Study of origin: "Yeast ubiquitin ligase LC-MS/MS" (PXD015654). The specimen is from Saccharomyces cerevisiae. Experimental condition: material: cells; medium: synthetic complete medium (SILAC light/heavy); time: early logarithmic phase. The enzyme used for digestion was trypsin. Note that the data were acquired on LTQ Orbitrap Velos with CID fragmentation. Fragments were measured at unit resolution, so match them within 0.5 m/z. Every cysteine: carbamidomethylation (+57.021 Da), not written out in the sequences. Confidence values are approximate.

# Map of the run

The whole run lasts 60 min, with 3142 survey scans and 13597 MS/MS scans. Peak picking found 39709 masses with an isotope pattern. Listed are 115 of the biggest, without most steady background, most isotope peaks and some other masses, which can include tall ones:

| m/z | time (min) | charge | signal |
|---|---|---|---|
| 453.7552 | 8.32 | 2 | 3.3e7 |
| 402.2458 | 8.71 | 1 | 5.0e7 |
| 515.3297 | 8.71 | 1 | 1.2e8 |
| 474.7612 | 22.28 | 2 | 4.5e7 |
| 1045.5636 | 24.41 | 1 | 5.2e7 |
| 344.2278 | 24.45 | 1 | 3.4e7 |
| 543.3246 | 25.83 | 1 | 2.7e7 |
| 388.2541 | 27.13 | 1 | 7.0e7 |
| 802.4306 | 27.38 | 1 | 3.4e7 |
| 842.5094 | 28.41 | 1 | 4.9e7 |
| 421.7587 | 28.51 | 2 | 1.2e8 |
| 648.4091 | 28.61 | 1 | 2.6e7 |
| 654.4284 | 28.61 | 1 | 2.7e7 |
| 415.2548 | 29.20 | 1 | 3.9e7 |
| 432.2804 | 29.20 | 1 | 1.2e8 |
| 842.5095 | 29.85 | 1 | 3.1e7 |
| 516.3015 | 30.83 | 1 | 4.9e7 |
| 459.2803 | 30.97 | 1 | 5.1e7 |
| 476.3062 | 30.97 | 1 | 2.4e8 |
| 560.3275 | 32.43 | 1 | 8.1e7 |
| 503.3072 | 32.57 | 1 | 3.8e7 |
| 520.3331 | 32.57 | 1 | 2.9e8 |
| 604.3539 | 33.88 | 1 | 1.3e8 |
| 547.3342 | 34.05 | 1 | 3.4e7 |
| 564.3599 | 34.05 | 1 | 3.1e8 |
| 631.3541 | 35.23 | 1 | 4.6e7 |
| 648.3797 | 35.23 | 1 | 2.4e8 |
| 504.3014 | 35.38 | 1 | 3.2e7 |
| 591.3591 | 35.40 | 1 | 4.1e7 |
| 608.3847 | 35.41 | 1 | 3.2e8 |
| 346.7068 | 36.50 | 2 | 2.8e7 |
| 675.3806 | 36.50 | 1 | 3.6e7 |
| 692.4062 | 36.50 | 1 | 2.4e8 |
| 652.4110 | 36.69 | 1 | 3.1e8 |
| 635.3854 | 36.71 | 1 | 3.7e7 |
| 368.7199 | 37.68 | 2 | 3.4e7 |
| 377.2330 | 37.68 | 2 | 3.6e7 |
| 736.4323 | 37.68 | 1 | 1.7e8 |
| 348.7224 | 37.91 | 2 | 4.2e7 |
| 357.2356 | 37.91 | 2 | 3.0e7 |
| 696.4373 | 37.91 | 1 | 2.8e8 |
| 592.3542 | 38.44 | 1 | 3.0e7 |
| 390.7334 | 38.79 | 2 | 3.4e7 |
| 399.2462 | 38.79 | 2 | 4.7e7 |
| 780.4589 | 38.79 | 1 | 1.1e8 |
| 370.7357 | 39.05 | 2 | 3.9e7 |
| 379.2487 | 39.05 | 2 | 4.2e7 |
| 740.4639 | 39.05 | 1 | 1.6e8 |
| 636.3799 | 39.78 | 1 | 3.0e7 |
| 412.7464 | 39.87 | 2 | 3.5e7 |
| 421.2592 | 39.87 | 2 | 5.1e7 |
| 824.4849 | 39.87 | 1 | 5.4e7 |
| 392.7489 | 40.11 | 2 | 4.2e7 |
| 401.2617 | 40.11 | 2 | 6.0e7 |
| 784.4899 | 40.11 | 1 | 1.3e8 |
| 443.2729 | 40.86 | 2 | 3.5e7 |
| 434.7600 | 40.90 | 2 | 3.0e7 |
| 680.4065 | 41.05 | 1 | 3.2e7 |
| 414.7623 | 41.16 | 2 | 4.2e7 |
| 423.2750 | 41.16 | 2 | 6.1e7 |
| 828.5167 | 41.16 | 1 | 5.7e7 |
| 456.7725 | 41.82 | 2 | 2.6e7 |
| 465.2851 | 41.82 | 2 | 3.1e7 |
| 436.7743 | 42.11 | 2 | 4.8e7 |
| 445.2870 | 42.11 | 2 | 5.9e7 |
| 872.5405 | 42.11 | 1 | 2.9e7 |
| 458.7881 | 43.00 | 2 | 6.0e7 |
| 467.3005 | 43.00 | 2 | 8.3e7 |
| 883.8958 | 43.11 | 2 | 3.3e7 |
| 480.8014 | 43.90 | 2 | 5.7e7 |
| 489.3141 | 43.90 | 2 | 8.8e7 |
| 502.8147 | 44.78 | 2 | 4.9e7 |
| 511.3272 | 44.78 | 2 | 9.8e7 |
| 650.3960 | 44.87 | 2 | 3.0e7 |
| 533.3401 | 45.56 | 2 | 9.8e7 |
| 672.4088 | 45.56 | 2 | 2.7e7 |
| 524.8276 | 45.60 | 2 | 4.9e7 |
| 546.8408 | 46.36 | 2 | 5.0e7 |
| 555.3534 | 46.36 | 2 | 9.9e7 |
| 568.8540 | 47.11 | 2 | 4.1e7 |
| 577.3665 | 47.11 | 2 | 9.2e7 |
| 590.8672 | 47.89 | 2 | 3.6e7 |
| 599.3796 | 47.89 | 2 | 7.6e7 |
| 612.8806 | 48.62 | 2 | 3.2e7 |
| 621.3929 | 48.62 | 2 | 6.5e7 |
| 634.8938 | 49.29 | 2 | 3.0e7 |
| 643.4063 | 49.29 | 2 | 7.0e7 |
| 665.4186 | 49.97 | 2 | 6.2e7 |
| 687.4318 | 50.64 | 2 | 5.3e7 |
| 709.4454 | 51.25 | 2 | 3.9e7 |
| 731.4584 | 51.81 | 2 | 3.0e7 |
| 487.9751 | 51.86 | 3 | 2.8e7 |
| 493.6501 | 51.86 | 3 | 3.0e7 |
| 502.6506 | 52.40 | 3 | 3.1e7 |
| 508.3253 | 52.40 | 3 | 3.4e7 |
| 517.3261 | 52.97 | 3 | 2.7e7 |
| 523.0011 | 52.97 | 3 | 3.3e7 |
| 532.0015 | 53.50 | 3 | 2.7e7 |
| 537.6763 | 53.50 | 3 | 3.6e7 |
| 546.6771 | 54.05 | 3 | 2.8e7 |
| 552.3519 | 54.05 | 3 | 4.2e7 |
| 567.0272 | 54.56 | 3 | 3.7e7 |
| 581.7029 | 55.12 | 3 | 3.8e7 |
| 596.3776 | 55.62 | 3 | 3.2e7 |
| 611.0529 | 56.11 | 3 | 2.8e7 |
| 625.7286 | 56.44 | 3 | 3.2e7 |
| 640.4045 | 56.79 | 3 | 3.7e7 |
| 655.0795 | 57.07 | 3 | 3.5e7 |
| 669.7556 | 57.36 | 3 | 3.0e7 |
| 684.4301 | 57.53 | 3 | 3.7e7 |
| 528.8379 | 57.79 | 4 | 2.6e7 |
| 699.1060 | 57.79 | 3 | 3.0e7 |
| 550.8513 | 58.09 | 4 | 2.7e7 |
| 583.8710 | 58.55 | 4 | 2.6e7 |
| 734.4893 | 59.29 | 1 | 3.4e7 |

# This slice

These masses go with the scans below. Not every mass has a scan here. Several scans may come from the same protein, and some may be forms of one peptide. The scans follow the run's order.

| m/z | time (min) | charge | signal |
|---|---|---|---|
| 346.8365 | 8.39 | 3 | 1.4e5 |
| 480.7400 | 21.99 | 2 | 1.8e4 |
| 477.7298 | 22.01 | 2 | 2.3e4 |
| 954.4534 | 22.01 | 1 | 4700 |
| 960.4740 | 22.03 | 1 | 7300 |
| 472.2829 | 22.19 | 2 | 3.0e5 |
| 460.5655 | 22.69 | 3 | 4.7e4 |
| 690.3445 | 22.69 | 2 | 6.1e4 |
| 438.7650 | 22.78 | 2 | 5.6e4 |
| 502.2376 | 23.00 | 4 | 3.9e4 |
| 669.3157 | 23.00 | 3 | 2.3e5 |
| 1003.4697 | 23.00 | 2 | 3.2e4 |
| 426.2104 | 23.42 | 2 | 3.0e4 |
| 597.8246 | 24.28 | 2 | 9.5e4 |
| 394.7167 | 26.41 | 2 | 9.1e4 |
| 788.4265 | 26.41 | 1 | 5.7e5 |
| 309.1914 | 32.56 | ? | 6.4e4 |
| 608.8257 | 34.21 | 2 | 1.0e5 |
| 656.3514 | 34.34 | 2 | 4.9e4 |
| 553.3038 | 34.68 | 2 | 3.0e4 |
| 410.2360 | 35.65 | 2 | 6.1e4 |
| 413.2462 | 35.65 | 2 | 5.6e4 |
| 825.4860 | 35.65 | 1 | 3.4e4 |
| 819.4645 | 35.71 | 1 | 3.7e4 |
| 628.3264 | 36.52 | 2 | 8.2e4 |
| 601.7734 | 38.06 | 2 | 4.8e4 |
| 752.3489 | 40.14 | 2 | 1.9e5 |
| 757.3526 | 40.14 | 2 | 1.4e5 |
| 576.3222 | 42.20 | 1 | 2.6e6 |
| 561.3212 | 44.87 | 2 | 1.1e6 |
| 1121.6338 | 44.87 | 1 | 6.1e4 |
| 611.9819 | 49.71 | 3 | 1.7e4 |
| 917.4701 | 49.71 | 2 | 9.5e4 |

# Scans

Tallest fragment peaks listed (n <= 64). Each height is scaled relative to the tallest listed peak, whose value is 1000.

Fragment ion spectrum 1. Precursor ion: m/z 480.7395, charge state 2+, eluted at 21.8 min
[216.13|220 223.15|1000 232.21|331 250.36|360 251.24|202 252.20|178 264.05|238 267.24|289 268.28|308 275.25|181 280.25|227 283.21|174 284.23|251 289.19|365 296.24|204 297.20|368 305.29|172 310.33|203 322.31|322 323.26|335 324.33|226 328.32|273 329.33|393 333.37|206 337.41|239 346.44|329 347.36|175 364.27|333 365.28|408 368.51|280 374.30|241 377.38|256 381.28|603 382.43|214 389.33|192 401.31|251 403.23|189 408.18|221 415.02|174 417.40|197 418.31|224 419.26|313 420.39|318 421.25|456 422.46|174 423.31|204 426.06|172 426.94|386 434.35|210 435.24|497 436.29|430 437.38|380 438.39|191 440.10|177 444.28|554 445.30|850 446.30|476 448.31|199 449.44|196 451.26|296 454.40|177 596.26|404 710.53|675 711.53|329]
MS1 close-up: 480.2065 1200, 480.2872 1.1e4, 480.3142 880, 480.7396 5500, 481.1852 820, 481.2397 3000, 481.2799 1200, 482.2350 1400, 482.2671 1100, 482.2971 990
Peak assignments:
  267.24 y2+ +NK(+6)
  368.51 y3+ +T
  596.26 y5+ +ID
  710.53 y6+ +N
  365.28 b3+ +SYN
  223.15 a2+
  711.53 y6+ 13C
Proposed peptides:
1) SYNIDTNK(+6)	95%

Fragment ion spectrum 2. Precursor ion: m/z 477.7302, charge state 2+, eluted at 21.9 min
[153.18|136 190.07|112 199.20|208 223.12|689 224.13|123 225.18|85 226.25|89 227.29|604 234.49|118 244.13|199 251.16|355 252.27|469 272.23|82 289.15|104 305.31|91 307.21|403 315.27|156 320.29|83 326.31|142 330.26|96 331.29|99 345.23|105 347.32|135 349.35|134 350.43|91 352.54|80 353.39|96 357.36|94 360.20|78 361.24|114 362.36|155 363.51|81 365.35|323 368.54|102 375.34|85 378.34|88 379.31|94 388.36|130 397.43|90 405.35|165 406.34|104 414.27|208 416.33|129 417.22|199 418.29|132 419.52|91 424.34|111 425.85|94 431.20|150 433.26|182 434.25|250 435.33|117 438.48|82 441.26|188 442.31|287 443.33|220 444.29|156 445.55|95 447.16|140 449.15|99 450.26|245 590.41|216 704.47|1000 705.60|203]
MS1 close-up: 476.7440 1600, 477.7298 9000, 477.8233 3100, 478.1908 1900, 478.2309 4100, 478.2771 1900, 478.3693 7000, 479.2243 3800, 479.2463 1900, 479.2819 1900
Against scan 1, this peptide measures about 6.02 Da lighter. Recurring here: scan 1's b3+. Shifted by that mass: scan 1's y3+ to 362.36, y5+ to 590.41, y6+ to 704.47.
Peak assignments:
  362.36 y3+ +TNK
  590.41 y5+ +ID
  704.47 y6+ +N
  352.54 y6++
  251.16 b2+ +SY
  365.35 b3+ +N
  345.23 y3-NH3+
  347.32 b3-H2O+
  223.12 a2+
  705.60 y6+ 13C
Proposed peptides:
1) SYNIDTNK	85%

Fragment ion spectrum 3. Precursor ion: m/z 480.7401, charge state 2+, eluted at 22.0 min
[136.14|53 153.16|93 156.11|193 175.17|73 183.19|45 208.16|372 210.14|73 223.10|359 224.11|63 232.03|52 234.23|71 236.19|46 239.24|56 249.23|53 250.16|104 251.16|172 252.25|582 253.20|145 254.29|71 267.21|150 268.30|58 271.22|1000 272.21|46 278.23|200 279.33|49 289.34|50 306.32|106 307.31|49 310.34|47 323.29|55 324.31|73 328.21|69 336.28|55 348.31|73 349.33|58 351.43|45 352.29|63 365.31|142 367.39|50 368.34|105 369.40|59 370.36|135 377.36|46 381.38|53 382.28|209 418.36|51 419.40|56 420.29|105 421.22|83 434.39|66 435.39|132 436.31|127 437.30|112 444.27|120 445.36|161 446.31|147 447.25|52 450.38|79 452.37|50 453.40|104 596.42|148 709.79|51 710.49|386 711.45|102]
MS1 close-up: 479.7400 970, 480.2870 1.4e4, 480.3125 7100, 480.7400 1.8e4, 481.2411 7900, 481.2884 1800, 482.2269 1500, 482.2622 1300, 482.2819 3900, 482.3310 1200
Same precursor as scan 1 and at about the same time. Shared peaks include that scan's b3+, y2+, y3+, y5+ and y6+.
Peak assignments:
  153.16 y1+ +K(+6)
  267.21 y2+ +N
  368.34 y3+ +T
  596.42 y5+ +ID
  710.49 y6+ +N
  251.16 b2+ +SY
  365.31 b3+ +N
  249.23 y2-H2O+
  250.16 y2-NH3+
  223.10 a2+
  711.45 y6+ 13C
Proposed peptides:
1) SYNIDTNK(+6)	99%

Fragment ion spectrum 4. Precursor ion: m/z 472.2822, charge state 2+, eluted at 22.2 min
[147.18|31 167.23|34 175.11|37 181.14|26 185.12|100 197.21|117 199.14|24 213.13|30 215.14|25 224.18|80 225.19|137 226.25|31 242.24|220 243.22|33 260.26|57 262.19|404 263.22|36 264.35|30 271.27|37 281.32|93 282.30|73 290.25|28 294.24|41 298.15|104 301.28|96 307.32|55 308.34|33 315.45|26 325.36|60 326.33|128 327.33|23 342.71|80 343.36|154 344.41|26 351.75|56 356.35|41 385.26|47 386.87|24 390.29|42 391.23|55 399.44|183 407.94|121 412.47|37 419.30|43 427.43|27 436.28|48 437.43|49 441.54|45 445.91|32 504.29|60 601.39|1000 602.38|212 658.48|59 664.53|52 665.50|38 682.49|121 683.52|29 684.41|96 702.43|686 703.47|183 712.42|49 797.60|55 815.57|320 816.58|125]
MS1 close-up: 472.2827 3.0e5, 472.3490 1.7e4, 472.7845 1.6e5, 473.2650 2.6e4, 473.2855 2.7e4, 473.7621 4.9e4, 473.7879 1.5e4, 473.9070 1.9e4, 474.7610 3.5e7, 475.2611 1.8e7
Peak assignments:
  175.11 y1+ +R
  262.19 y2+ +S
  391.23 y3+ +E
  504.29 y4+ +I
  601.39 y5+ +P
  301.28 y5++
  702.43 y6+ +T
  351.75 y6++
  815.57 y7+ +L
  242.24 b2+ +KL
  343.36 b3+ +T
  682.49 b6+ +PIE
  684.41 y6-H2O+
  342.71 y6-H2O++
  797.60 y7-H2O+
  399.44 y7-H2O++
  224.18 b2-H2O+
  225.19 b2-NH3+
  325.36 b3-H2O+
  326.33 b3-NH3+
  664.53 b6-H2O+
  602.38 y5+ 13C
  683.52 b6+ 13C
  703.47 y6+ 13C
  816.58 y7+ 13C
Proposed peptides:
1) KLTPIESR	99%

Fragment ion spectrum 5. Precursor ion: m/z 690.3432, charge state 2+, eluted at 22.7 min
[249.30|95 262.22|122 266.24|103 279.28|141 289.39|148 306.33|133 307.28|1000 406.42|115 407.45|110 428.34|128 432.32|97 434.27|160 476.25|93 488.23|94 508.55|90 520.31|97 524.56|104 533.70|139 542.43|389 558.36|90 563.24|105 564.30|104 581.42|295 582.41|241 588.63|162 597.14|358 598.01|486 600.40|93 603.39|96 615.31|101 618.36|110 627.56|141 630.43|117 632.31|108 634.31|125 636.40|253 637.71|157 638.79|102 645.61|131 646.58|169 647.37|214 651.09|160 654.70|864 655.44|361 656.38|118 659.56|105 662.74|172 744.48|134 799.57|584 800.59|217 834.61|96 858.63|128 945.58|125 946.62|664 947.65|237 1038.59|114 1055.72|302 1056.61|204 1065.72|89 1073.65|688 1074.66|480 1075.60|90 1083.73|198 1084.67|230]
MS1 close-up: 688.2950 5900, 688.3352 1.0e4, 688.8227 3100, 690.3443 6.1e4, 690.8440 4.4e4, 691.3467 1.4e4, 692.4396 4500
Peak assignments:
  307.28 y3+ +PGK(+6)
  636.40 y6+ +NSQ
  799.57 y7+ +Y
  946.62 y8+ +F
  1083.73 y9+ +H
  542.43 y9++
  434.27 b4+
  581.42 b5+ +F
  744.48 b6+ +Y
  858.63 b7+ +N
  945.58 b8+ +S
  1073.65 b9+ +Q
  289.39 y3-H2O+
  279.28 b3-H2O+
  406.42 a4+
  800.59 y7+ 13C
  947.65 y8+ 13C
  1074.66 b9+ 13C
Proposed peptides:
1) APQHFYNSQPGK(+6)	99%

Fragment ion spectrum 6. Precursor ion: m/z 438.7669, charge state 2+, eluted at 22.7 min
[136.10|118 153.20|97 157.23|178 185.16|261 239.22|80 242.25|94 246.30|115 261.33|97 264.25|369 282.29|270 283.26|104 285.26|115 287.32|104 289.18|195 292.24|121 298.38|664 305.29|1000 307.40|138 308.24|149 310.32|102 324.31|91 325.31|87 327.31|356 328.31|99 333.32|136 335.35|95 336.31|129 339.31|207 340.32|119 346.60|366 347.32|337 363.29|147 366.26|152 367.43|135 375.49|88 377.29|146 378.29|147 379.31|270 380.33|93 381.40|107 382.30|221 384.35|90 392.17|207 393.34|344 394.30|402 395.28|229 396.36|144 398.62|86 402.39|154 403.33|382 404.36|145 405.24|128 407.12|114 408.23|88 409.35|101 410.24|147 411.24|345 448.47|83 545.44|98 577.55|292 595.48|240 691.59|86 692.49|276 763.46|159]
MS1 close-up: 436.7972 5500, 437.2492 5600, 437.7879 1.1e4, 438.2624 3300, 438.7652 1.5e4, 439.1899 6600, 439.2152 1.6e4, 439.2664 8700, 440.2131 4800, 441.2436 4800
Peak assignments:
  153.20 y1+ +K(+6)
  282.29 y2+ +E
  411.24 y3+ +E
  545.44 y4+ +K(+6)
  692.49 y5+ +F
  346.60 y5++
  763.46 y6+ +A
  382.30 y6++
  185.16 b2+ +LA
  595.48 b5+ +FK(+6)E
  298.38 b5++
  157.23 a2+
  264.25 y2-H2O+ or y4-H2O++
Proposed peptides:
1) LAFK(+6)EEK(+6)	99%

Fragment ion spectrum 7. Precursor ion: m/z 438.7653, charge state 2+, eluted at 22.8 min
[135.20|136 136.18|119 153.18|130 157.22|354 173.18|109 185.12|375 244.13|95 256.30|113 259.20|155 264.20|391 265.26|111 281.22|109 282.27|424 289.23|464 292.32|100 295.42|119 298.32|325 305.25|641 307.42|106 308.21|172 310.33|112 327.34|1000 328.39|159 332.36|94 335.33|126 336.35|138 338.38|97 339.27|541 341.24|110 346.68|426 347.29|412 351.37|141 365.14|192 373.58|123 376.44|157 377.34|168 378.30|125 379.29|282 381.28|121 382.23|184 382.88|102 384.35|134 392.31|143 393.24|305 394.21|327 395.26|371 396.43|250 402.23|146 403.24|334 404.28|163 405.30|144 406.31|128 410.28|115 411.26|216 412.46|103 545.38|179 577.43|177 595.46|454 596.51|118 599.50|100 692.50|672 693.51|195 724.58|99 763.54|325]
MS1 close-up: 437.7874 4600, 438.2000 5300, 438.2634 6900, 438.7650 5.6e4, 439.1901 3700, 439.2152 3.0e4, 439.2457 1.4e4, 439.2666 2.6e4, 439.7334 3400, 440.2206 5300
The same precursor as scan 6 and at about the same time. Recurring here: scan 6's b5+, b5++, y1+, y2+, y3+, y4+, y5+ and y6+.
Peak assignments:
  153.18 y1+ +K(+6)
  282.27 y2+ +E
  411.26 y3+ +E
  545.38 y4+ +K(+6)
  692.50 y5+ +F
  763.54 y6+ +A
  185.12 b2+ +LA
  332.36 b3+ +F
  595.46 b5+ +K(+6)E
  298.32 b5++
  135.20 y1-H2O+
  577.43 b5-H2O+
  157.22 a2+
  596.51 b5+ 13C
  693.51 y5+ 13C
Proposed peptides:
1) LAFK(+6)EEK(+6)	99%

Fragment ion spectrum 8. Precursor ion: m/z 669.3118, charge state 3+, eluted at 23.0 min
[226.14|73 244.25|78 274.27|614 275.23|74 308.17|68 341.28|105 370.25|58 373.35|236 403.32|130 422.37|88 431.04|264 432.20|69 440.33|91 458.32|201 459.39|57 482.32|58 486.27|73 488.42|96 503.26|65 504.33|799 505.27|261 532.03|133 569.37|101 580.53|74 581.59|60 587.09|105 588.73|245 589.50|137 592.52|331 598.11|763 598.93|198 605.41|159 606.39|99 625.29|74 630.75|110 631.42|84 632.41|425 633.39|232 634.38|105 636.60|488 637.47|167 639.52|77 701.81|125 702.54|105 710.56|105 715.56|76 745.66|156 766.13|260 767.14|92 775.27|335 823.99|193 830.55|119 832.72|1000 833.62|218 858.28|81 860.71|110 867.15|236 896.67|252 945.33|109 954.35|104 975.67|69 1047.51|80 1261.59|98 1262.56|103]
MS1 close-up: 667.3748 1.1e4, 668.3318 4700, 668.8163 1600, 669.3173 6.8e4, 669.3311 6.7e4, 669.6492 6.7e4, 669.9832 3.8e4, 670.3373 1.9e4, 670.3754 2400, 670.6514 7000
Peak assignments:
  274.27 y2+ +VR
  403.32 y3+ +E
  504.33 y4+ +T
  632.41 y5+ +K
  745.66 y6+ +L
  373.35 y6++
  431.04 y7++ +D
  975.67 y8+ +D
  488.42 y8++
  532.03 y9++ +S
  588.73 y10++ +N
  710.56 y12++ +QD
  775.27 y13++ +E
  832.72 y14++ +D
  896.67 y15++ +K
  598.11 y15+++
  954.35 y16++ +D
  636.60 y16+++
  458.32 b4+
  715.56 b6+ +EQ
  830.55 b7+ +D
  1261.59 b11+
  631.42 b11++
  867.15 b15++
  486.27 y4-H2O+
  440.33 b4-H2O+
  569.37 b5-H2O+
  459.39 b4+ 13C
  505.27 y4+ 13C
  633.39 y5+ 13C
Proposed peptides:
1) VDKDEQDNSDDLKTEVR	90%

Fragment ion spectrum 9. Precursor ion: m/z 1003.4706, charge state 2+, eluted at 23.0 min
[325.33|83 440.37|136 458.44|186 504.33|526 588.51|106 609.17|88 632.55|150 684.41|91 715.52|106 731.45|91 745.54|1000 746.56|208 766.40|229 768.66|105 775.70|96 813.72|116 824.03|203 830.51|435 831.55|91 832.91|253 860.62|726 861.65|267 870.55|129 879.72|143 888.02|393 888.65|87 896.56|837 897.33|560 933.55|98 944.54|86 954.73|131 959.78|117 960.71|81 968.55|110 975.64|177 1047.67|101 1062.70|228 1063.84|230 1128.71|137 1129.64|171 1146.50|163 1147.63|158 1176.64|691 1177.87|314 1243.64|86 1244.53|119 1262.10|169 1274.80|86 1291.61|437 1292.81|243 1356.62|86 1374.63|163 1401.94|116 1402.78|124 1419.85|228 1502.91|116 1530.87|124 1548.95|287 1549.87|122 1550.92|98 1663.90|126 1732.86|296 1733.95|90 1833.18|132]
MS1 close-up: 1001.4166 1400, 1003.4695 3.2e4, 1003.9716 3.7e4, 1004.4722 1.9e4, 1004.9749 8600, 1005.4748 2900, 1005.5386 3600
The same neutral mass as scan 8, at another charge and at about the same time. Shared peaks include that scan's b4+, b6+, b7+, y4+, y5+, y6+, y8+ and y15++.
Peak assignments:
  504.33 y4+
  632.55 y5+ +K
  745.54 y6+ +L
  860.62 y7+ +D
  975.64 y8+ +D
  1062.70 y9+ +S
  1176.64 y10+ +N
  1291.61 y11+ +D
  1419.85 y12+ +Q
  1548.95 y13+ +E
  1663.90 y14+ +D
  896.56 y15++ +K
  458.44 b4+
  715.52 b6+ +EQ
  830.51 b7+ +D
  944.54 b8+ +N
  1146.50 b10+ +SD
  1374.63 b12+ +DL
  1502.91 b13+ +K
  1732.86 b15+ +TE
  1402.78 y12-NH3+
  1530.87 y13-H2O+
  325.33 b3-H2O+
  440.37 b4-H2O+
  1129.64 b10-NH3+
  1243.64 b11-H2O+
  1244.53 b11-NH3+
  1356.62 b12-H2O+
  746.56 y6+ 13C
  831.55 b7+ 13C
  861.65 y7+ 13C
  1292.81 y11+ 13C
  1549.87 y13+ 13C
  1733.95 b15+ 13C
Proposed peptides:
1) VDKDEQDNSDDLKTEVR	99%

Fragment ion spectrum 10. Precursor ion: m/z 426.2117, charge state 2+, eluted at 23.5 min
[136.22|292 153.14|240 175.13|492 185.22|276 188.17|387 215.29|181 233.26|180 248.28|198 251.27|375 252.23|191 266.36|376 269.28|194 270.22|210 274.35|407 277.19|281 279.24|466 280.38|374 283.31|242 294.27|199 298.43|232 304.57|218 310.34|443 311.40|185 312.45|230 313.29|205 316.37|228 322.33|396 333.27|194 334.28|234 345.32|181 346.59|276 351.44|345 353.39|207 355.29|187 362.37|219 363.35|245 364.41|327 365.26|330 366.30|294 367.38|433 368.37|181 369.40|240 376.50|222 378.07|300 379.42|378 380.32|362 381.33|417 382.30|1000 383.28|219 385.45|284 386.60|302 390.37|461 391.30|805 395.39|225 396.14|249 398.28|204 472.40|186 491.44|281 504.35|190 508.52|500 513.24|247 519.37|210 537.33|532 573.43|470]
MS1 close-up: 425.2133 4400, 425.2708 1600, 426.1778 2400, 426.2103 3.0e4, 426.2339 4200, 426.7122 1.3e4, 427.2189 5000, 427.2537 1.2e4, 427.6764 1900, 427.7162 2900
Peak assignments:
  185.22 y1+ +R(+10)
  298.43 y2+ +L
  385.45 y3+ +S
  472.40 y4+ +S
  573.43 y5+ +T
  279.24 b2+ +YD
  362.37 b3-H2O+
  251.27 a2+
Proposed peptides:
1) YDTSSLR(+10)	60%

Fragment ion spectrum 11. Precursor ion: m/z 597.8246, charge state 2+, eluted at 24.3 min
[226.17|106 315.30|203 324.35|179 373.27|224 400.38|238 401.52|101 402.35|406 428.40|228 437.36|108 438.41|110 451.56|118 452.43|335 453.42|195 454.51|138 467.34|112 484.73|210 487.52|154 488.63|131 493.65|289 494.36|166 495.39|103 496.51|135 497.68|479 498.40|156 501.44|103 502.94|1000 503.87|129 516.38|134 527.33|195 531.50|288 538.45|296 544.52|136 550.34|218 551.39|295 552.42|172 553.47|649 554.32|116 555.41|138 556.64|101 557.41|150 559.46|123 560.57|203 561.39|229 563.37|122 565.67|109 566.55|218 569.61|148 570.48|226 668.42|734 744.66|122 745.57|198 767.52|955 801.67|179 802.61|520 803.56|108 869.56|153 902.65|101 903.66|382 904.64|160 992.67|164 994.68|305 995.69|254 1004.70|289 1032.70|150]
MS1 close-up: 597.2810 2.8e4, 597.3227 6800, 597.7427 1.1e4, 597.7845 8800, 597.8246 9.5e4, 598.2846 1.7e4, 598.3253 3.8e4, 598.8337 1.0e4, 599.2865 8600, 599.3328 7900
Peak assignments:
  668.42 y6+
  767.52 y7+ +V
  994.68 y9+ +NI
  497.68 y9++
  315.30 b3+ +LSN
  428.40 b4+ +I
  527.33 b5+ +V
  400.38 a4+
Proposed peptides:
1) LSNIVSQNDAK(+6)	95%

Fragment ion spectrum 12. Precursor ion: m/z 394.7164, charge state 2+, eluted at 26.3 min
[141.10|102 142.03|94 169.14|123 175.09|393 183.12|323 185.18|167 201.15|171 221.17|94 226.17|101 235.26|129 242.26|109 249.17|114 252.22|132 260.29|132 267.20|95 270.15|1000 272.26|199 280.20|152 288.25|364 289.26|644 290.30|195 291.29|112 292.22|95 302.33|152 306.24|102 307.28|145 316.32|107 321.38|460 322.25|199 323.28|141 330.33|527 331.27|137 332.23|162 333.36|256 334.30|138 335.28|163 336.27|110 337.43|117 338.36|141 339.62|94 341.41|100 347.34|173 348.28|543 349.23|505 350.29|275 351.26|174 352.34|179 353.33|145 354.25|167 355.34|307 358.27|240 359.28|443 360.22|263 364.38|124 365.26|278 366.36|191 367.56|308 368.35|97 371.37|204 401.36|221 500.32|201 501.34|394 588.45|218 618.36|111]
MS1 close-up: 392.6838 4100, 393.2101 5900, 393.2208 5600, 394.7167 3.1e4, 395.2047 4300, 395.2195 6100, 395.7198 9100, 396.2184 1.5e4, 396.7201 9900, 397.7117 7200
Peak assignments:
  175.09 y1+ +R
  289.26 y2+ +N
  501.34 y4+ +LV
  588.45 y5+ +S
  330.33 y6++ +A
  201.15 b2+ +(ac)-SA
  288.25 b3+ +S
  401.36 b4+ +L
  500.32 b5+ +V
  272.26 y2-NH3+
  183.12 b2-H2O+
  270.15 b3-H2O+
  260.29 a3+
Proposed peptides:
1) (ac)-SASLVNR	99%

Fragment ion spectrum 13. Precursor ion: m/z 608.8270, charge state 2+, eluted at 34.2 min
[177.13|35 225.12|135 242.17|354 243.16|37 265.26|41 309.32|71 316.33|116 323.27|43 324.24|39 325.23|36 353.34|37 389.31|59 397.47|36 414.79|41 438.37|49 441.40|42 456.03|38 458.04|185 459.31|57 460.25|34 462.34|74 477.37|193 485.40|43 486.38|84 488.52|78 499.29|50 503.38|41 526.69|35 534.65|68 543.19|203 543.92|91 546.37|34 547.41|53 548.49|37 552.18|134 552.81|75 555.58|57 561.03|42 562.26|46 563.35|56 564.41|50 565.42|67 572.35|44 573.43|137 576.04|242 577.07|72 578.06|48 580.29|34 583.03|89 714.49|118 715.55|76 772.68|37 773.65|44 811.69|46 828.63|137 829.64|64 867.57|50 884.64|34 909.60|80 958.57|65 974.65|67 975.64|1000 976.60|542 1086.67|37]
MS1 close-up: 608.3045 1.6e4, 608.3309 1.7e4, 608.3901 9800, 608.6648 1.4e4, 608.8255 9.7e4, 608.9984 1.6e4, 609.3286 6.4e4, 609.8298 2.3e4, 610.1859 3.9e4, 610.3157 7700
Peak assignments:
  316.33 y2+ +YK(+6)
  714.49 y6+
  828.63 y7+ +N
  414.79 y7++
  975.64 y8+ +F
  242.17 b2+ +IQ
  389.31 b3+ +F
  503.38 b4+ +N
  958.57 y8-NH3+
  1086.67 y9-NH3+
  225.12 b2-NH3+
  485.40 b4-H2O+
  486.38 y4+ or b4-NH3+
  829.64 y7+ 13C
  976.60 y8+ 13C
Proposed peptides:
1) IQFNNNGIYK(+6)	99%

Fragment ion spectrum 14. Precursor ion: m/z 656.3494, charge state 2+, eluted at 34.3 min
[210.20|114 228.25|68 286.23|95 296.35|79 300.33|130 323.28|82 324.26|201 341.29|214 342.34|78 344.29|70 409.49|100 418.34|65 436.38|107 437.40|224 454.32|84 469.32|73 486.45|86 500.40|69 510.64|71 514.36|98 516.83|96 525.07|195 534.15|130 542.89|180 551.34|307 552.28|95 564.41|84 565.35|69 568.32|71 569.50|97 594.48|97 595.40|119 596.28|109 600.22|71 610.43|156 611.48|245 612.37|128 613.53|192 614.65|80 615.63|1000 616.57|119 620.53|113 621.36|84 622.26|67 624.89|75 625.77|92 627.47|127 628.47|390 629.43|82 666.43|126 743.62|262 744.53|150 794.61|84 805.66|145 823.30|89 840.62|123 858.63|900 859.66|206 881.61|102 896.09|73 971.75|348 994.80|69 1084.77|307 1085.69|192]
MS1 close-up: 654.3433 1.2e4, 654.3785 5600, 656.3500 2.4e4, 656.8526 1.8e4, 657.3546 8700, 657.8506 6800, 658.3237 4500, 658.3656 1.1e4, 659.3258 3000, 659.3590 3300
Peak assignments:
  300.33 y2+ +M(ox)K(+6)
  514.36 y4+ +TL
  628.47 y5+ +N
  743.62 y6+ +D
  858.63 y7+ +D
  971.75 y8+ +L
  486.45 y8++
  1084.77 y9+ +L
  228.25 b2+ +QV
  341.29 b3+ +L
  454.32 b4+ +L
  569.50 b5+ +D
  611.48 y5-NH3+
  840.62 y7-H2O+
  210.20 b2-H2O+
  323.28 b3-H2O+
  324.26 b3-NH3+
  436.38 b4-H2O+
  437.40 b4-NH3+
  666.43 b6-H2O+
  881.61 b8-H2O+
  994.80 b9-H2O+
  612.37 y5-NH3+ 13C
  629.43 y5+ 13C
  744.53 y6+ 13C
  859.66 y7+ 13C
  1085.69 y9+ 13C
Proposed peptides:
1) QVLLDDNTLM(ox)K(+6)	99%

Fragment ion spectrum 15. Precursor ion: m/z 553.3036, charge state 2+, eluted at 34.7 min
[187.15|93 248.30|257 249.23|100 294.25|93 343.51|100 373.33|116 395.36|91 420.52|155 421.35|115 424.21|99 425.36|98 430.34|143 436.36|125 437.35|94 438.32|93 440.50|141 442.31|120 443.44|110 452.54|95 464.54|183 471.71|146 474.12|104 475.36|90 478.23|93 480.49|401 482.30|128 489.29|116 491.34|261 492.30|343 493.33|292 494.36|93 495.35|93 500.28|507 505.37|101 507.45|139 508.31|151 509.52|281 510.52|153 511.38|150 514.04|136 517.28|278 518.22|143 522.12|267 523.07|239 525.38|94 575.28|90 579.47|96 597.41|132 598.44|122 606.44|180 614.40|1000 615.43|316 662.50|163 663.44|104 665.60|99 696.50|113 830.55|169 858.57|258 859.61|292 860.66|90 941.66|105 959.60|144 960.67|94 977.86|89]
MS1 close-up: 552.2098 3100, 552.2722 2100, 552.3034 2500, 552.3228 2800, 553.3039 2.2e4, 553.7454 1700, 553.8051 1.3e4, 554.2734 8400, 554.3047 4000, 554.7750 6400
Peak assignments:
  248.30 y2+ +TK
  395.36 y3+ +F
  492.30 y4+ +P
  606.44 y5+ +N
  500.28 b4+
  614.40 b5+ +N
  858.57 b7+ +PF
  959.60 b8+ +T
  480.49 b8++
  597.41 b5-NH3+
  941.66 b8-H2O+
  830.55 y7-H2O+ or a7+
  615.43 b5+ 13C
  960.67 b8+ 13C
Proposed peptides:
1) RTLENPFTK	99%

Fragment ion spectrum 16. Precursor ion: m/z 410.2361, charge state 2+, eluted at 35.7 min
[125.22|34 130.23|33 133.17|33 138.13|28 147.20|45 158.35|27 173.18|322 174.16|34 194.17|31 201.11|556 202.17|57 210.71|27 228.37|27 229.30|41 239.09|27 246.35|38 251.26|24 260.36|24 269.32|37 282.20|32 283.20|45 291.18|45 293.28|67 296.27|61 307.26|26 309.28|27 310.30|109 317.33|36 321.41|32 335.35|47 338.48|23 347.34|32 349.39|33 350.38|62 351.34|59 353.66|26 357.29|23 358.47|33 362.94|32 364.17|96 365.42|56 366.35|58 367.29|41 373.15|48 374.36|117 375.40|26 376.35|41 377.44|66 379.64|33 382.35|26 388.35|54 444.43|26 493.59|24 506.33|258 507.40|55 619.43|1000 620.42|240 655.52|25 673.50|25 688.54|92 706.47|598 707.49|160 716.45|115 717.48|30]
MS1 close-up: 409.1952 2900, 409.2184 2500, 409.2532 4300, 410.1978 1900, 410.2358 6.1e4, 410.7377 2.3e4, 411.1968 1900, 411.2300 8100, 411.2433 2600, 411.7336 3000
Peak assignments:
  147.20 y1+ +K
  246.35 y2+ +V
  377.44 y3+ +M
  506.33 y4+ +E
  619.43 y5+ +I
  310.30 y5++
  706.47 y6+ +S
  201.11 b2+ +IS
  673.50 b6+
  296.27 b3-H2O+
  173.18 a2+
  507.40 y4+ 13C
  620.42 y5+ 13C
  707.49 y6+ 13C
Proposed peptides:
1) ISIEMVK	99%

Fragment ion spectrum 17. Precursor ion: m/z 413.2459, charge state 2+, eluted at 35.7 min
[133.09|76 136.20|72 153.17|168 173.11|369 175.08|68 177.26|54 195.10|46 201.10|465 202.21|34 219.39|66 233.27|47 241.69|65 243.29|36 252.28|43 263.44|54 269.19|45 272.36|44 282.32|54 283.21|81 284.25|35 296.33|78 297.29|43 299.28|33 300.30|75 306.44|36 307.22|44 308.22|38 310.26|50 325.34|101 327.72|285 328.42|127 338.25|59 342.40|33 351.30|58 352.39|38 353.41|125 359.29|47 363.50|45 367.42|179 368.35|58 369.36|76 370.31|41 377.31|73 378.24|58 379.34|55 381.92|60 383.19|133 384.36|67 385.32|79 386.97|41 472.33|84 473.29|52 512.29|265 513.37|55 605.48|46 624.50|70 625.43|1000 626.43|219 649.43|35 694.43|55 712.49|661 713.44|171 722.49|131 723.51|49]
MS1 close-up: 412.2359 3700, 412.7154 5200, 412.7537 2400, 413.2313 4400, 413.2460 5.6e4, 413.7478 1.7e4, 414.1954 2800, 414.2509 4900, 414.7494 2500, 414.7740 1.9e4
Against scan 16, the neutral mass is about 6.02 Da heavier. The peaks in common include scan 16's b2+. Shifted by that mass: scan 16's y1+ to 153.17, y2+ to 252.28, y3+ to 383.19, y4+ to 512.29, y5+ to 625.43.
Peak assignments:
  153.17 y1+ +K(+6)
  252.28 y2+ +V
  383.19 y3+ +M
  512.29 y4+ +E
  625.43 y5+ +I
  712.49 y6+ +S
  201.10 b2+ +IS
  694.43 y6-H2O+
  173.11 a2+
  513.37 y4+ 13C
  626.43 y5+ 13C
  713.44 y6+ 13C
Proposed peptides:
1) ISIEMVK(+6)	99%

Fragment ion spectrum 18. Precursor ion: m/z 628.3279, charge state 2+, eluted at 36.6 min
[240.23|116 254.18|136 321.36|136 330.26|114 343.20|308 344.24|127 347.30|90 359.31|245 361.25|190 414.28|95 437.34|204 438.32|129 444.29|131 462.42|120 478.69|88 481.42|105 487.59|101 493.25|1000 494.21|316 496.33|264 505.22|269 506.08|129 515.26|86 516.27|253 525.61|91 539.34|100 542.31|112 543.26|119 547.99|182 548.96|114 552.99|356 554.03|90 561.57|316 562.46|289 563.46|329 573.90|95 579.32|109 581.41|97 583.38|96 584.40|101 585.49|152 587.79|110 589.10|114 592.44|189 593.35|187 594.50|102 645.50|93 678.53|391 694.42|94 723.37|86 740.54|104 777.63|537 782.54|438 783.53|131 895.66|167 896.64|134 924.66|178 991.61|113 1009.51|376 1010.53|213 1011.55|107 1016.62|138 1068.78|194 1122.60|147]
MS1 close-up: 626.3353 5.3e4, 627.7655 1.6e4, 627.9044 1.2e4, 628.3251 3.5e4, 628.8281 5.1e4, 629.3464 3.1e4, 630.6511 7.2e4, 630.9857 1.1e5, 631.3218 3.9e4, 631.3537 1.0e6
Peak assignments:
  240.23 y2+ +SK(+6)
  516.27 y4+ +YI
  645.50 y5+ +E
  782.54 y6+ +H
  895.66 y7+ +I
  361.25 b3+ +CSI
  740.54 b6+ +IHE
  1016.62 b8+ +YI
  991.61 y8-NH3+
  343.20 b3-H2O+
  783.53 y6+ 13C
Proposed peptides:
1) CSIIHEYISK(+6)	99%

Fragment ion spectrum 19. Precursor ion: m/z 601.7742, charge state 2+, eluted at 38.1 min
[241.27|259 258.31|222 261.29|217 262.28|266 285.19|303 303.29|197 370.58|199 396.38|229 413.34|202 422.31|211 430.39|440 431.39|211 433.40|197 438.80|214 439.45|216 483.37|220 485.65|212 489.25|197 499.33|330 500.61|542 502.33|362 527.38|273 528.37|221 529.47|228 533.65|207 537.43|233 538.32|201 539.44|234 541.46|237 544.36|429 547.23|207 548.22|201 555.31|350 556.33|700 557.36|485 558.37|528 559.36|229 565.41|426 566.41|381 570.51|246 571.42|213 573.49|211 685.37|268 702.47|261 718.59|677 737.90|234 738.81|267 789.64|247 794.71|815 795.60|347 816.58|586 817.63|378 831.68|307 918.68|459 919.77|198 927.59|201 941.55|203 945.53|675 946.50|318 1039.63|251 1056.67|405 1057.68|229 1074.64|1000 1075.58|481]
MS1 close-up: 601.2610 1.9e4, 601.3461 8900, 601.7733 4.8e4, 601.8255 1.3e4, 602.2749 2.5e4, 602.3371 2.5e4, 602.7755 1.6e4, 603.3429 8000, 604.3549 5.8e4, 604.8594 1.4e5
Peak assignments:
  262.28 y2+ +DK
  556.33 y4+ +FF
  685.37 y5+ +E
  816.58 y6+ +M
  945.53 y7+ +E
  1074.64 y8+ +E
  258.31 b2+ +KE
  794.71 b6+
  941.55 b7+ +F
  1056.67 b8+ +D
  539.44 y4-NH3+
  927.59 y7-H2O+
  241.27 b2-NH3+
  1039.63 b8-NH3+
  795.60 b6+ 13C
  817.63 y6+ 13C
  946.50 y7+ 13C
  1057.68 b8+ 13C
  1075.58 y8+ 13C
Proposed peptides:
1) KEEMEFFDK	99%

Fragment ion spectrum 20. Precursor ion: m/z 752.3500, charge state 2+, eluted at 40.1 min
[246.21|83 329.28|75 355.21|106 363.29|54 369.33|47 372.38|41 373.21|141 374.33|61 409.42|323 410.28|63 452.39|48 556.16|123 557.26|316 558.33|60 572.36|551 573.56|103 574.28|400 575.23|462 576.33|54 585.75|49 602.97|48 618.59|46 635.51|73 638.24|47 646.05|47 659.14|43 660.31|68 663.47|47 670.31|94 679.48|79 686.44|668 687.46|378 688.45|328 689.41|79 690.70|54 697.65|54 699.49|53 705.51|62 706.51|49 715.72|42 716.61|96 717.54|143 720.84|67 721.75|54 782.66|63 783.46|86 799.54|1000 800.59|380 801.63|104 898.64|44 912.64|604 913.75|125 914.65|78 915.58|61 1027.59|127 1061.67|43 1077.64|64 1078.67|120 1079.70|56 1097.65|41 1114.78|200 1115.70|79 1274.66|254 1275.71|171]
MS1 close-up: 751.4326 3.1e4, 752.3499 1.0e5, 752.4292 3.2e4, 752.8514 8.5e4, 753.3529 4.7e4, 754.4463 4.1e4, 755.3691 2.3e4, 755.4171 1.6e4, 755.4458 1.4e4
Peak assignments:
  246.21 y2+ +AR
  409.42 y3+ +Y
  572.36 y4+ +Y
  686.44 y5+ +N
  799.54 y6+ +L
  912.64 y7+ +I
  1027.59 y8+ +D
  1114.78 y9+ +S
  1274.66 y10+ +C
  705.51 b6+
  1097.65 y9-NH3+
  372.38 b3-H2O+
  373.21 b3-NH3+
  574.28 b5-H2O+
  575.23 b5-NH3+
  1077.64 b9-H2O+
  1078.67 b9-NH3+
  410.28 y3+ 13C
  576.33 b5-NH3+ 13C
  687.46 y5+ 13C
  800.59 y6+ 13C
  913.75 y7+ 13C
  1079.70 b9-NH3+ 13C
  1115.70 y9+ 13C
  1275.71 y10+ 13C
Proposed peptides:
1) QTCSDILNYYAR	99%

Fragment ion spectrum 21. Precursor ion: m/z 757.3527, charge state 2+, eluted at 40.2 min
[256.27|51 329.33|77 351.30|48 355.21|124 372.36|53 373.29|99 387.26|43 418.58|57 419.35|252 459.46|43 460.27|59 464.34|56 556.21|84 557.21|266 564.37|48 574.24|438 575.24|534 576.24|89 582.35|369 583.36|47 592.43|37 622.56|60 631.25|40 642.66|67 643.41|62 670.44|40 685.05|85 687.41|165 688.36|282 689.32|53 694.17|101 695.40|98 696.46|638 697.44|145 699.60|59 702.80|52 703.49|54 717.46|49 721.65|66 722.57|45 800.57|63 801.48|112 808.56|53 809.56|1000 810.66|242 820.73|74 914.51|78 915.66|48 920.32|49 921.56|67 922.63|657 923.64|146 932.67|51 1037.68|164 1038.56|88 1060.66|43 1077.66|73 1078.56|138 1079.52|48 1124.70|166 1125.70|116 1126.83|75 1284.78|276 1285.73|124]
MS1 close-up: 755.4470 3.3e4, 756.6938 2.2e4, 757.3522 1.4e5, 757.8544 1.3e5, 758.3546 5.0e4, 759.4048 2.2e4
Relative to scan 20, the neutral mass is about 10.01 Da heavier. Shifted by that mass: that scan's y2+ to 256.27, y3+ to 419.35, y4+ to 582.35, y5+ to 696.46, y6+ to 809.56.
Peak assignments:
  256.27 y2+ +AR(+10)
  419.35 y3+ +Y
  582.35 y4+ +Y
  696.46 y5+ +N
  809.56 y6+ +L
  922.63 y7+ +I
  1037.68 y8+ +D
  1124.70 y9+ +S
  1284.78 y10+ +C
  592.43 b5+
  932.67 b8+ +ILN
  372.36 b3-H2O+
  373.29 b3-NH3+
  460.27 b4-NH3+
  574.24 b5-H2O+
  575.24 b5-NH3+
  687.41 b6-H2O+
  688.36 b6-NH3+
  800.57 b7-H2O+
  801.48 b7-NH3+
  914.51 b8-H2O+
  1077.66 b9-H2O+
  1078.56 b9-NH3+
  576.24 b5-NH3+ 13C
  583.36 y4+ 13C
  689.32 b6-NH3+ 13C
  697.44 y5+ 13C
  810.66 y6+ 13C
  923.64 y7+ 13C
  1038.56 y8+ 13C
  1079.52 b9-NH3+ 13C
  1125.70 y9+ 13C
  1285.73 y10+ 13C
Proposed peptides:
1) QTCSDILNYYAR(+10)	99%

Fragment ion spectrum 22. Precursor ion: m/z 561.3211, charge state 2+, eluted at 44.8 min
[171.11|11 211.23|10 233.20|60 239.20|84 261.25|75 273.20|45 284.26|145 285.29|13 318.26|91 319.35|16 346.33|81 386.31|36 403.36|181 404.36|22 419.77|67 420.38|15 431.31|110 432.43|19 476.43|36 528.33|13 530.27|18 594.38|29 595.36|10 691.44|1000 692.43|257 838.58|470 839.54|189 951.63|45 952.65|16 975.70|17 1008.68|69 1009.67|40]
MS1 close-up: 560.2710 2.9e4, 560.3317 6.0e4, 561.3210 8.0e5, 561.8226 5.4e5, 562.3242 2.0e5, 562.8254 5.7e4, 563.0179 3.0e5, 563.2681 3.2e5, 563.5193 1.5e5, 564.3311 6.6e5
Peak assignments:
  594.38 y5+
  691.44 y6+ +P
  346.33 y6++
  838.58 y7+ +F
  419.77 y7++
  951.63 y8+ +I
  476.43 y8++
  1008.68 y9+ +G
  284.26 b3+ +IGI
  431.31 b4+ +F
  975.70 b9+
  403.36 a4+
  432.43 b4+ 13C
  595.36 y5+ 13C
  692.43 y6+ 13C
  839.54 y7+ 13C
  952.65 y8+ 13C
  1009.67 y9+ 13C
Proposed peptides:
1) IGIFPANYVK	99%

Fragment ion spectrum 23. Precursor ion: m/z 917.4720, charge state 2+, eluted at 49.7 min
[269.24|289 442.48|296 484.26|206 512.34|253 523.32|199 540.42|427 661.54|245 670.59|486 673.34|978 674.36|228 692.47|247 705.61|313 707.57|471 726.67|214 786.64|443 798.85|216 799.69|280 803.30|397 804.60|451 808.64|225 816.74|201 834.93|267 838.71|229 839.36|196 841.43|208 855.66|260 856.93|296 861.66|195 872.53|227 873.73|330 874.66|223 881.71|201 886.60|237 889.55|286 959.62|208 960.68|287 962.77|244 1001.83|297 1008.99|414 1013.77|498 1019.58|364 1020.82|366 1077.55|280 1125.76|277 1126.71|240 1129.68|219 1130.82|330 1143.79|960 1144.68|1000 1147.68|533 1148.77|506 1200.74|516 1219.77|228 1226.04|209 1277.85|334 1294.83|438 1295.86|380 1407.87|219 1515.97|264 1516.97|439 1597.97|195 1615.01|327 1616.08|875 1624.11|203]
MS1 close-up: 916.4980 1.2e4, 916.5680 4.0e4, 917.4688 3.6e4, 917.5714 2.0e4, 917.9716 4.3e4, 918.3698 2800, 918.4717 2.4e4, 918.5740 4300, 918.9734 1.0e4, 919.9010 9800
Peak assignments:
  804.60 y8+
  1019.58 y11+ +GSA
  1147.68 y13+ +GA
  1294.83 y14+ +F
  1407.87 y15+ +I
  540.42 b6+
  872.53 b10+
  959.62 b11+ +S
  1143.79 b13+ +AI
  1200.74 b14+ +G
  1515.97 b17+ +SDI
  1615.01 b18+ +V
  1129.68 y13-H2O+
  523.32 b6-NH3+
  726.67 b8-H2O+
  855.66 b10-NH3+
  1125.76 b13-H2O+
  1597.97 b18-NH3+
  1295.86 y14+ 13C
Proposed peptides:
1) LGNAAIFGAGSAIGSDIVNS	99%

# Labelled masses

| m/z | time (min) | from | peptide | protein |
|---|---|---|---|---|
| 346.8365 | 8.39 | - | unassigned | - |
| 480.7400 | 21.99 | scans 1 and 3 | SYNIDTNK(+6) | ERG13 |
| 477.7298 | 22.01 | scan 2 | SYNIDTNK | ERG13 |
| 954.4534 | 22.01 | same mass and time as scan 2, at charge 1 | SYNIDTNK | ERG13 |
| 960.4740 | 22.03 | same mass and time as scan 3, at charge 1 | SYNIDTNK(+6) | ERG13 |
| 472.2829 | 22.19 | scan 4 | KLTPIESR | YGR237C |
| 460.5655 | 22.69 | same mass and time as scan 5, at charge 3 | APQHFYNSQPGK(+6) | ACS2 |
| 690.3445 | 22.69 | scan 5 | APQHFYNSQPGK(+6) | ACS2 |
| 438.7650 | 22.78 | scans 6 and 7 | LAFK(+6)EEK(+6) | TYS1 |
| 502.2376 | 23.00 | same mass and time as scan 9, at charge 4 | VDKDEQDNSDDLKTEVR | YGR237C |
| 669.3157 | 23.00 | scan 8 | VDKDEQDNSDDLKTEVR | YGR237C |
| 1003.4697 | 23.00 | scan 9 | VDKDEQDNSDDLKTEVR | YGR237C |
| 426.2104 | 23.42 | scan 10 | YDTSSLR(+10) (uncertain) | ACS2, if the peptide is right |
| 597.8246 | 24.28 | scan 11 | LSNIVSQNDAK(+6) | TYS1 |
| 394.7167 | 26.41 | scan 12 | (ac)-SASLVNR | LSB1 |
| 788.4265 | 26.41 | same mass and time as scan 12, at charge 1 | (ac)-SASLVNR | LSB1 |
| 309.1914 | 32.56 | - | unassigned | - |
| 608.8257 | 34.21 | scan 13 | IQFNNNGIYK(+6) | YGR237C |
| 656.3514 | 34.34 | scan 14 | QVLLDDNTLM(ox)K(+6) | YGR237C |
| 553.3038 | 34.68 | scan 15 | RTLENPFTK | YGR237C |
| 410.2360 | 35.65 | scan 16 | ISIEMVK | YGR237C |
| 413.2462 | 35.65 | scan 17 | ISIEMVK(+6) | YGR237C |
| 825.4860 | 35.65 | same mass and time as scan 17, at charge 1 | ISIEMVK(+6) | YGR237C |
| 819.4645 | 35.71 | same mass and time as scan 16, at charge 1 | ISIEMVK | YGR237C |
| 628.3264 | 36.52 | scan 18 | CSIIHEYISK(+6) | REP1 |
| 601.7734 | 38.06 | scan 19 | KEEMEFFDK | YGR237C |
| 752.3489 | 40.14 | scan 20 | QTCSDILNYYAR | YGR237C |
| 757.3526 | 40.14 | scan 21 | QTCSDILNYYAR(+10) | YGR237C |
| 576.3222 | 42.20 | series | likely a PEG-type polymer or detergent, in a series 44.026 Da apart in neutral mass | - |
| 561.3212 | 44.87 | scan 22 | IGIFPANYVK | LSB1 |
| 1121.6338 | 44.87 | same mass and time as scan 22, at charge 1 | IGIFPANYVK | LSB1 |
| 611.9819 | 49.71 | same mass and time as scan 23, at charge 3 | LGNAAIFGAGSAIGSDIVNS | LSB1 |
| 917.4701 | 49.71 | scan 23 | LGNAAIFGAGSAIGSDIVNS | LSB1 |

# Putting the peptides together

- Scans 4, 8, 9, 13, 14, 15, 16, 17, 19, 20 and 21: 8 peptides of Uncharacterized protein YGR237C (YGR237C, P50089). These scans cover residues 435-446, 455-461, 531-547, 561-569, 600-608, 619-629, 636-643 and 655-664 of its 785 residues.
- Scans 6, 7 and 11: 2 peptides of Tyrosine--tRNA ligase, cytoplasmic (TYS1, P36421). These scans cover residues 140-150 and 310-316 of its 394 residues.
- Scans 12, 22 and 23: 3 peptides of LAS seventeen-binding protein 1 (LSB1, P53281). These scans cover residues 2-8, 99-108 and 220-239 of its 241 residues.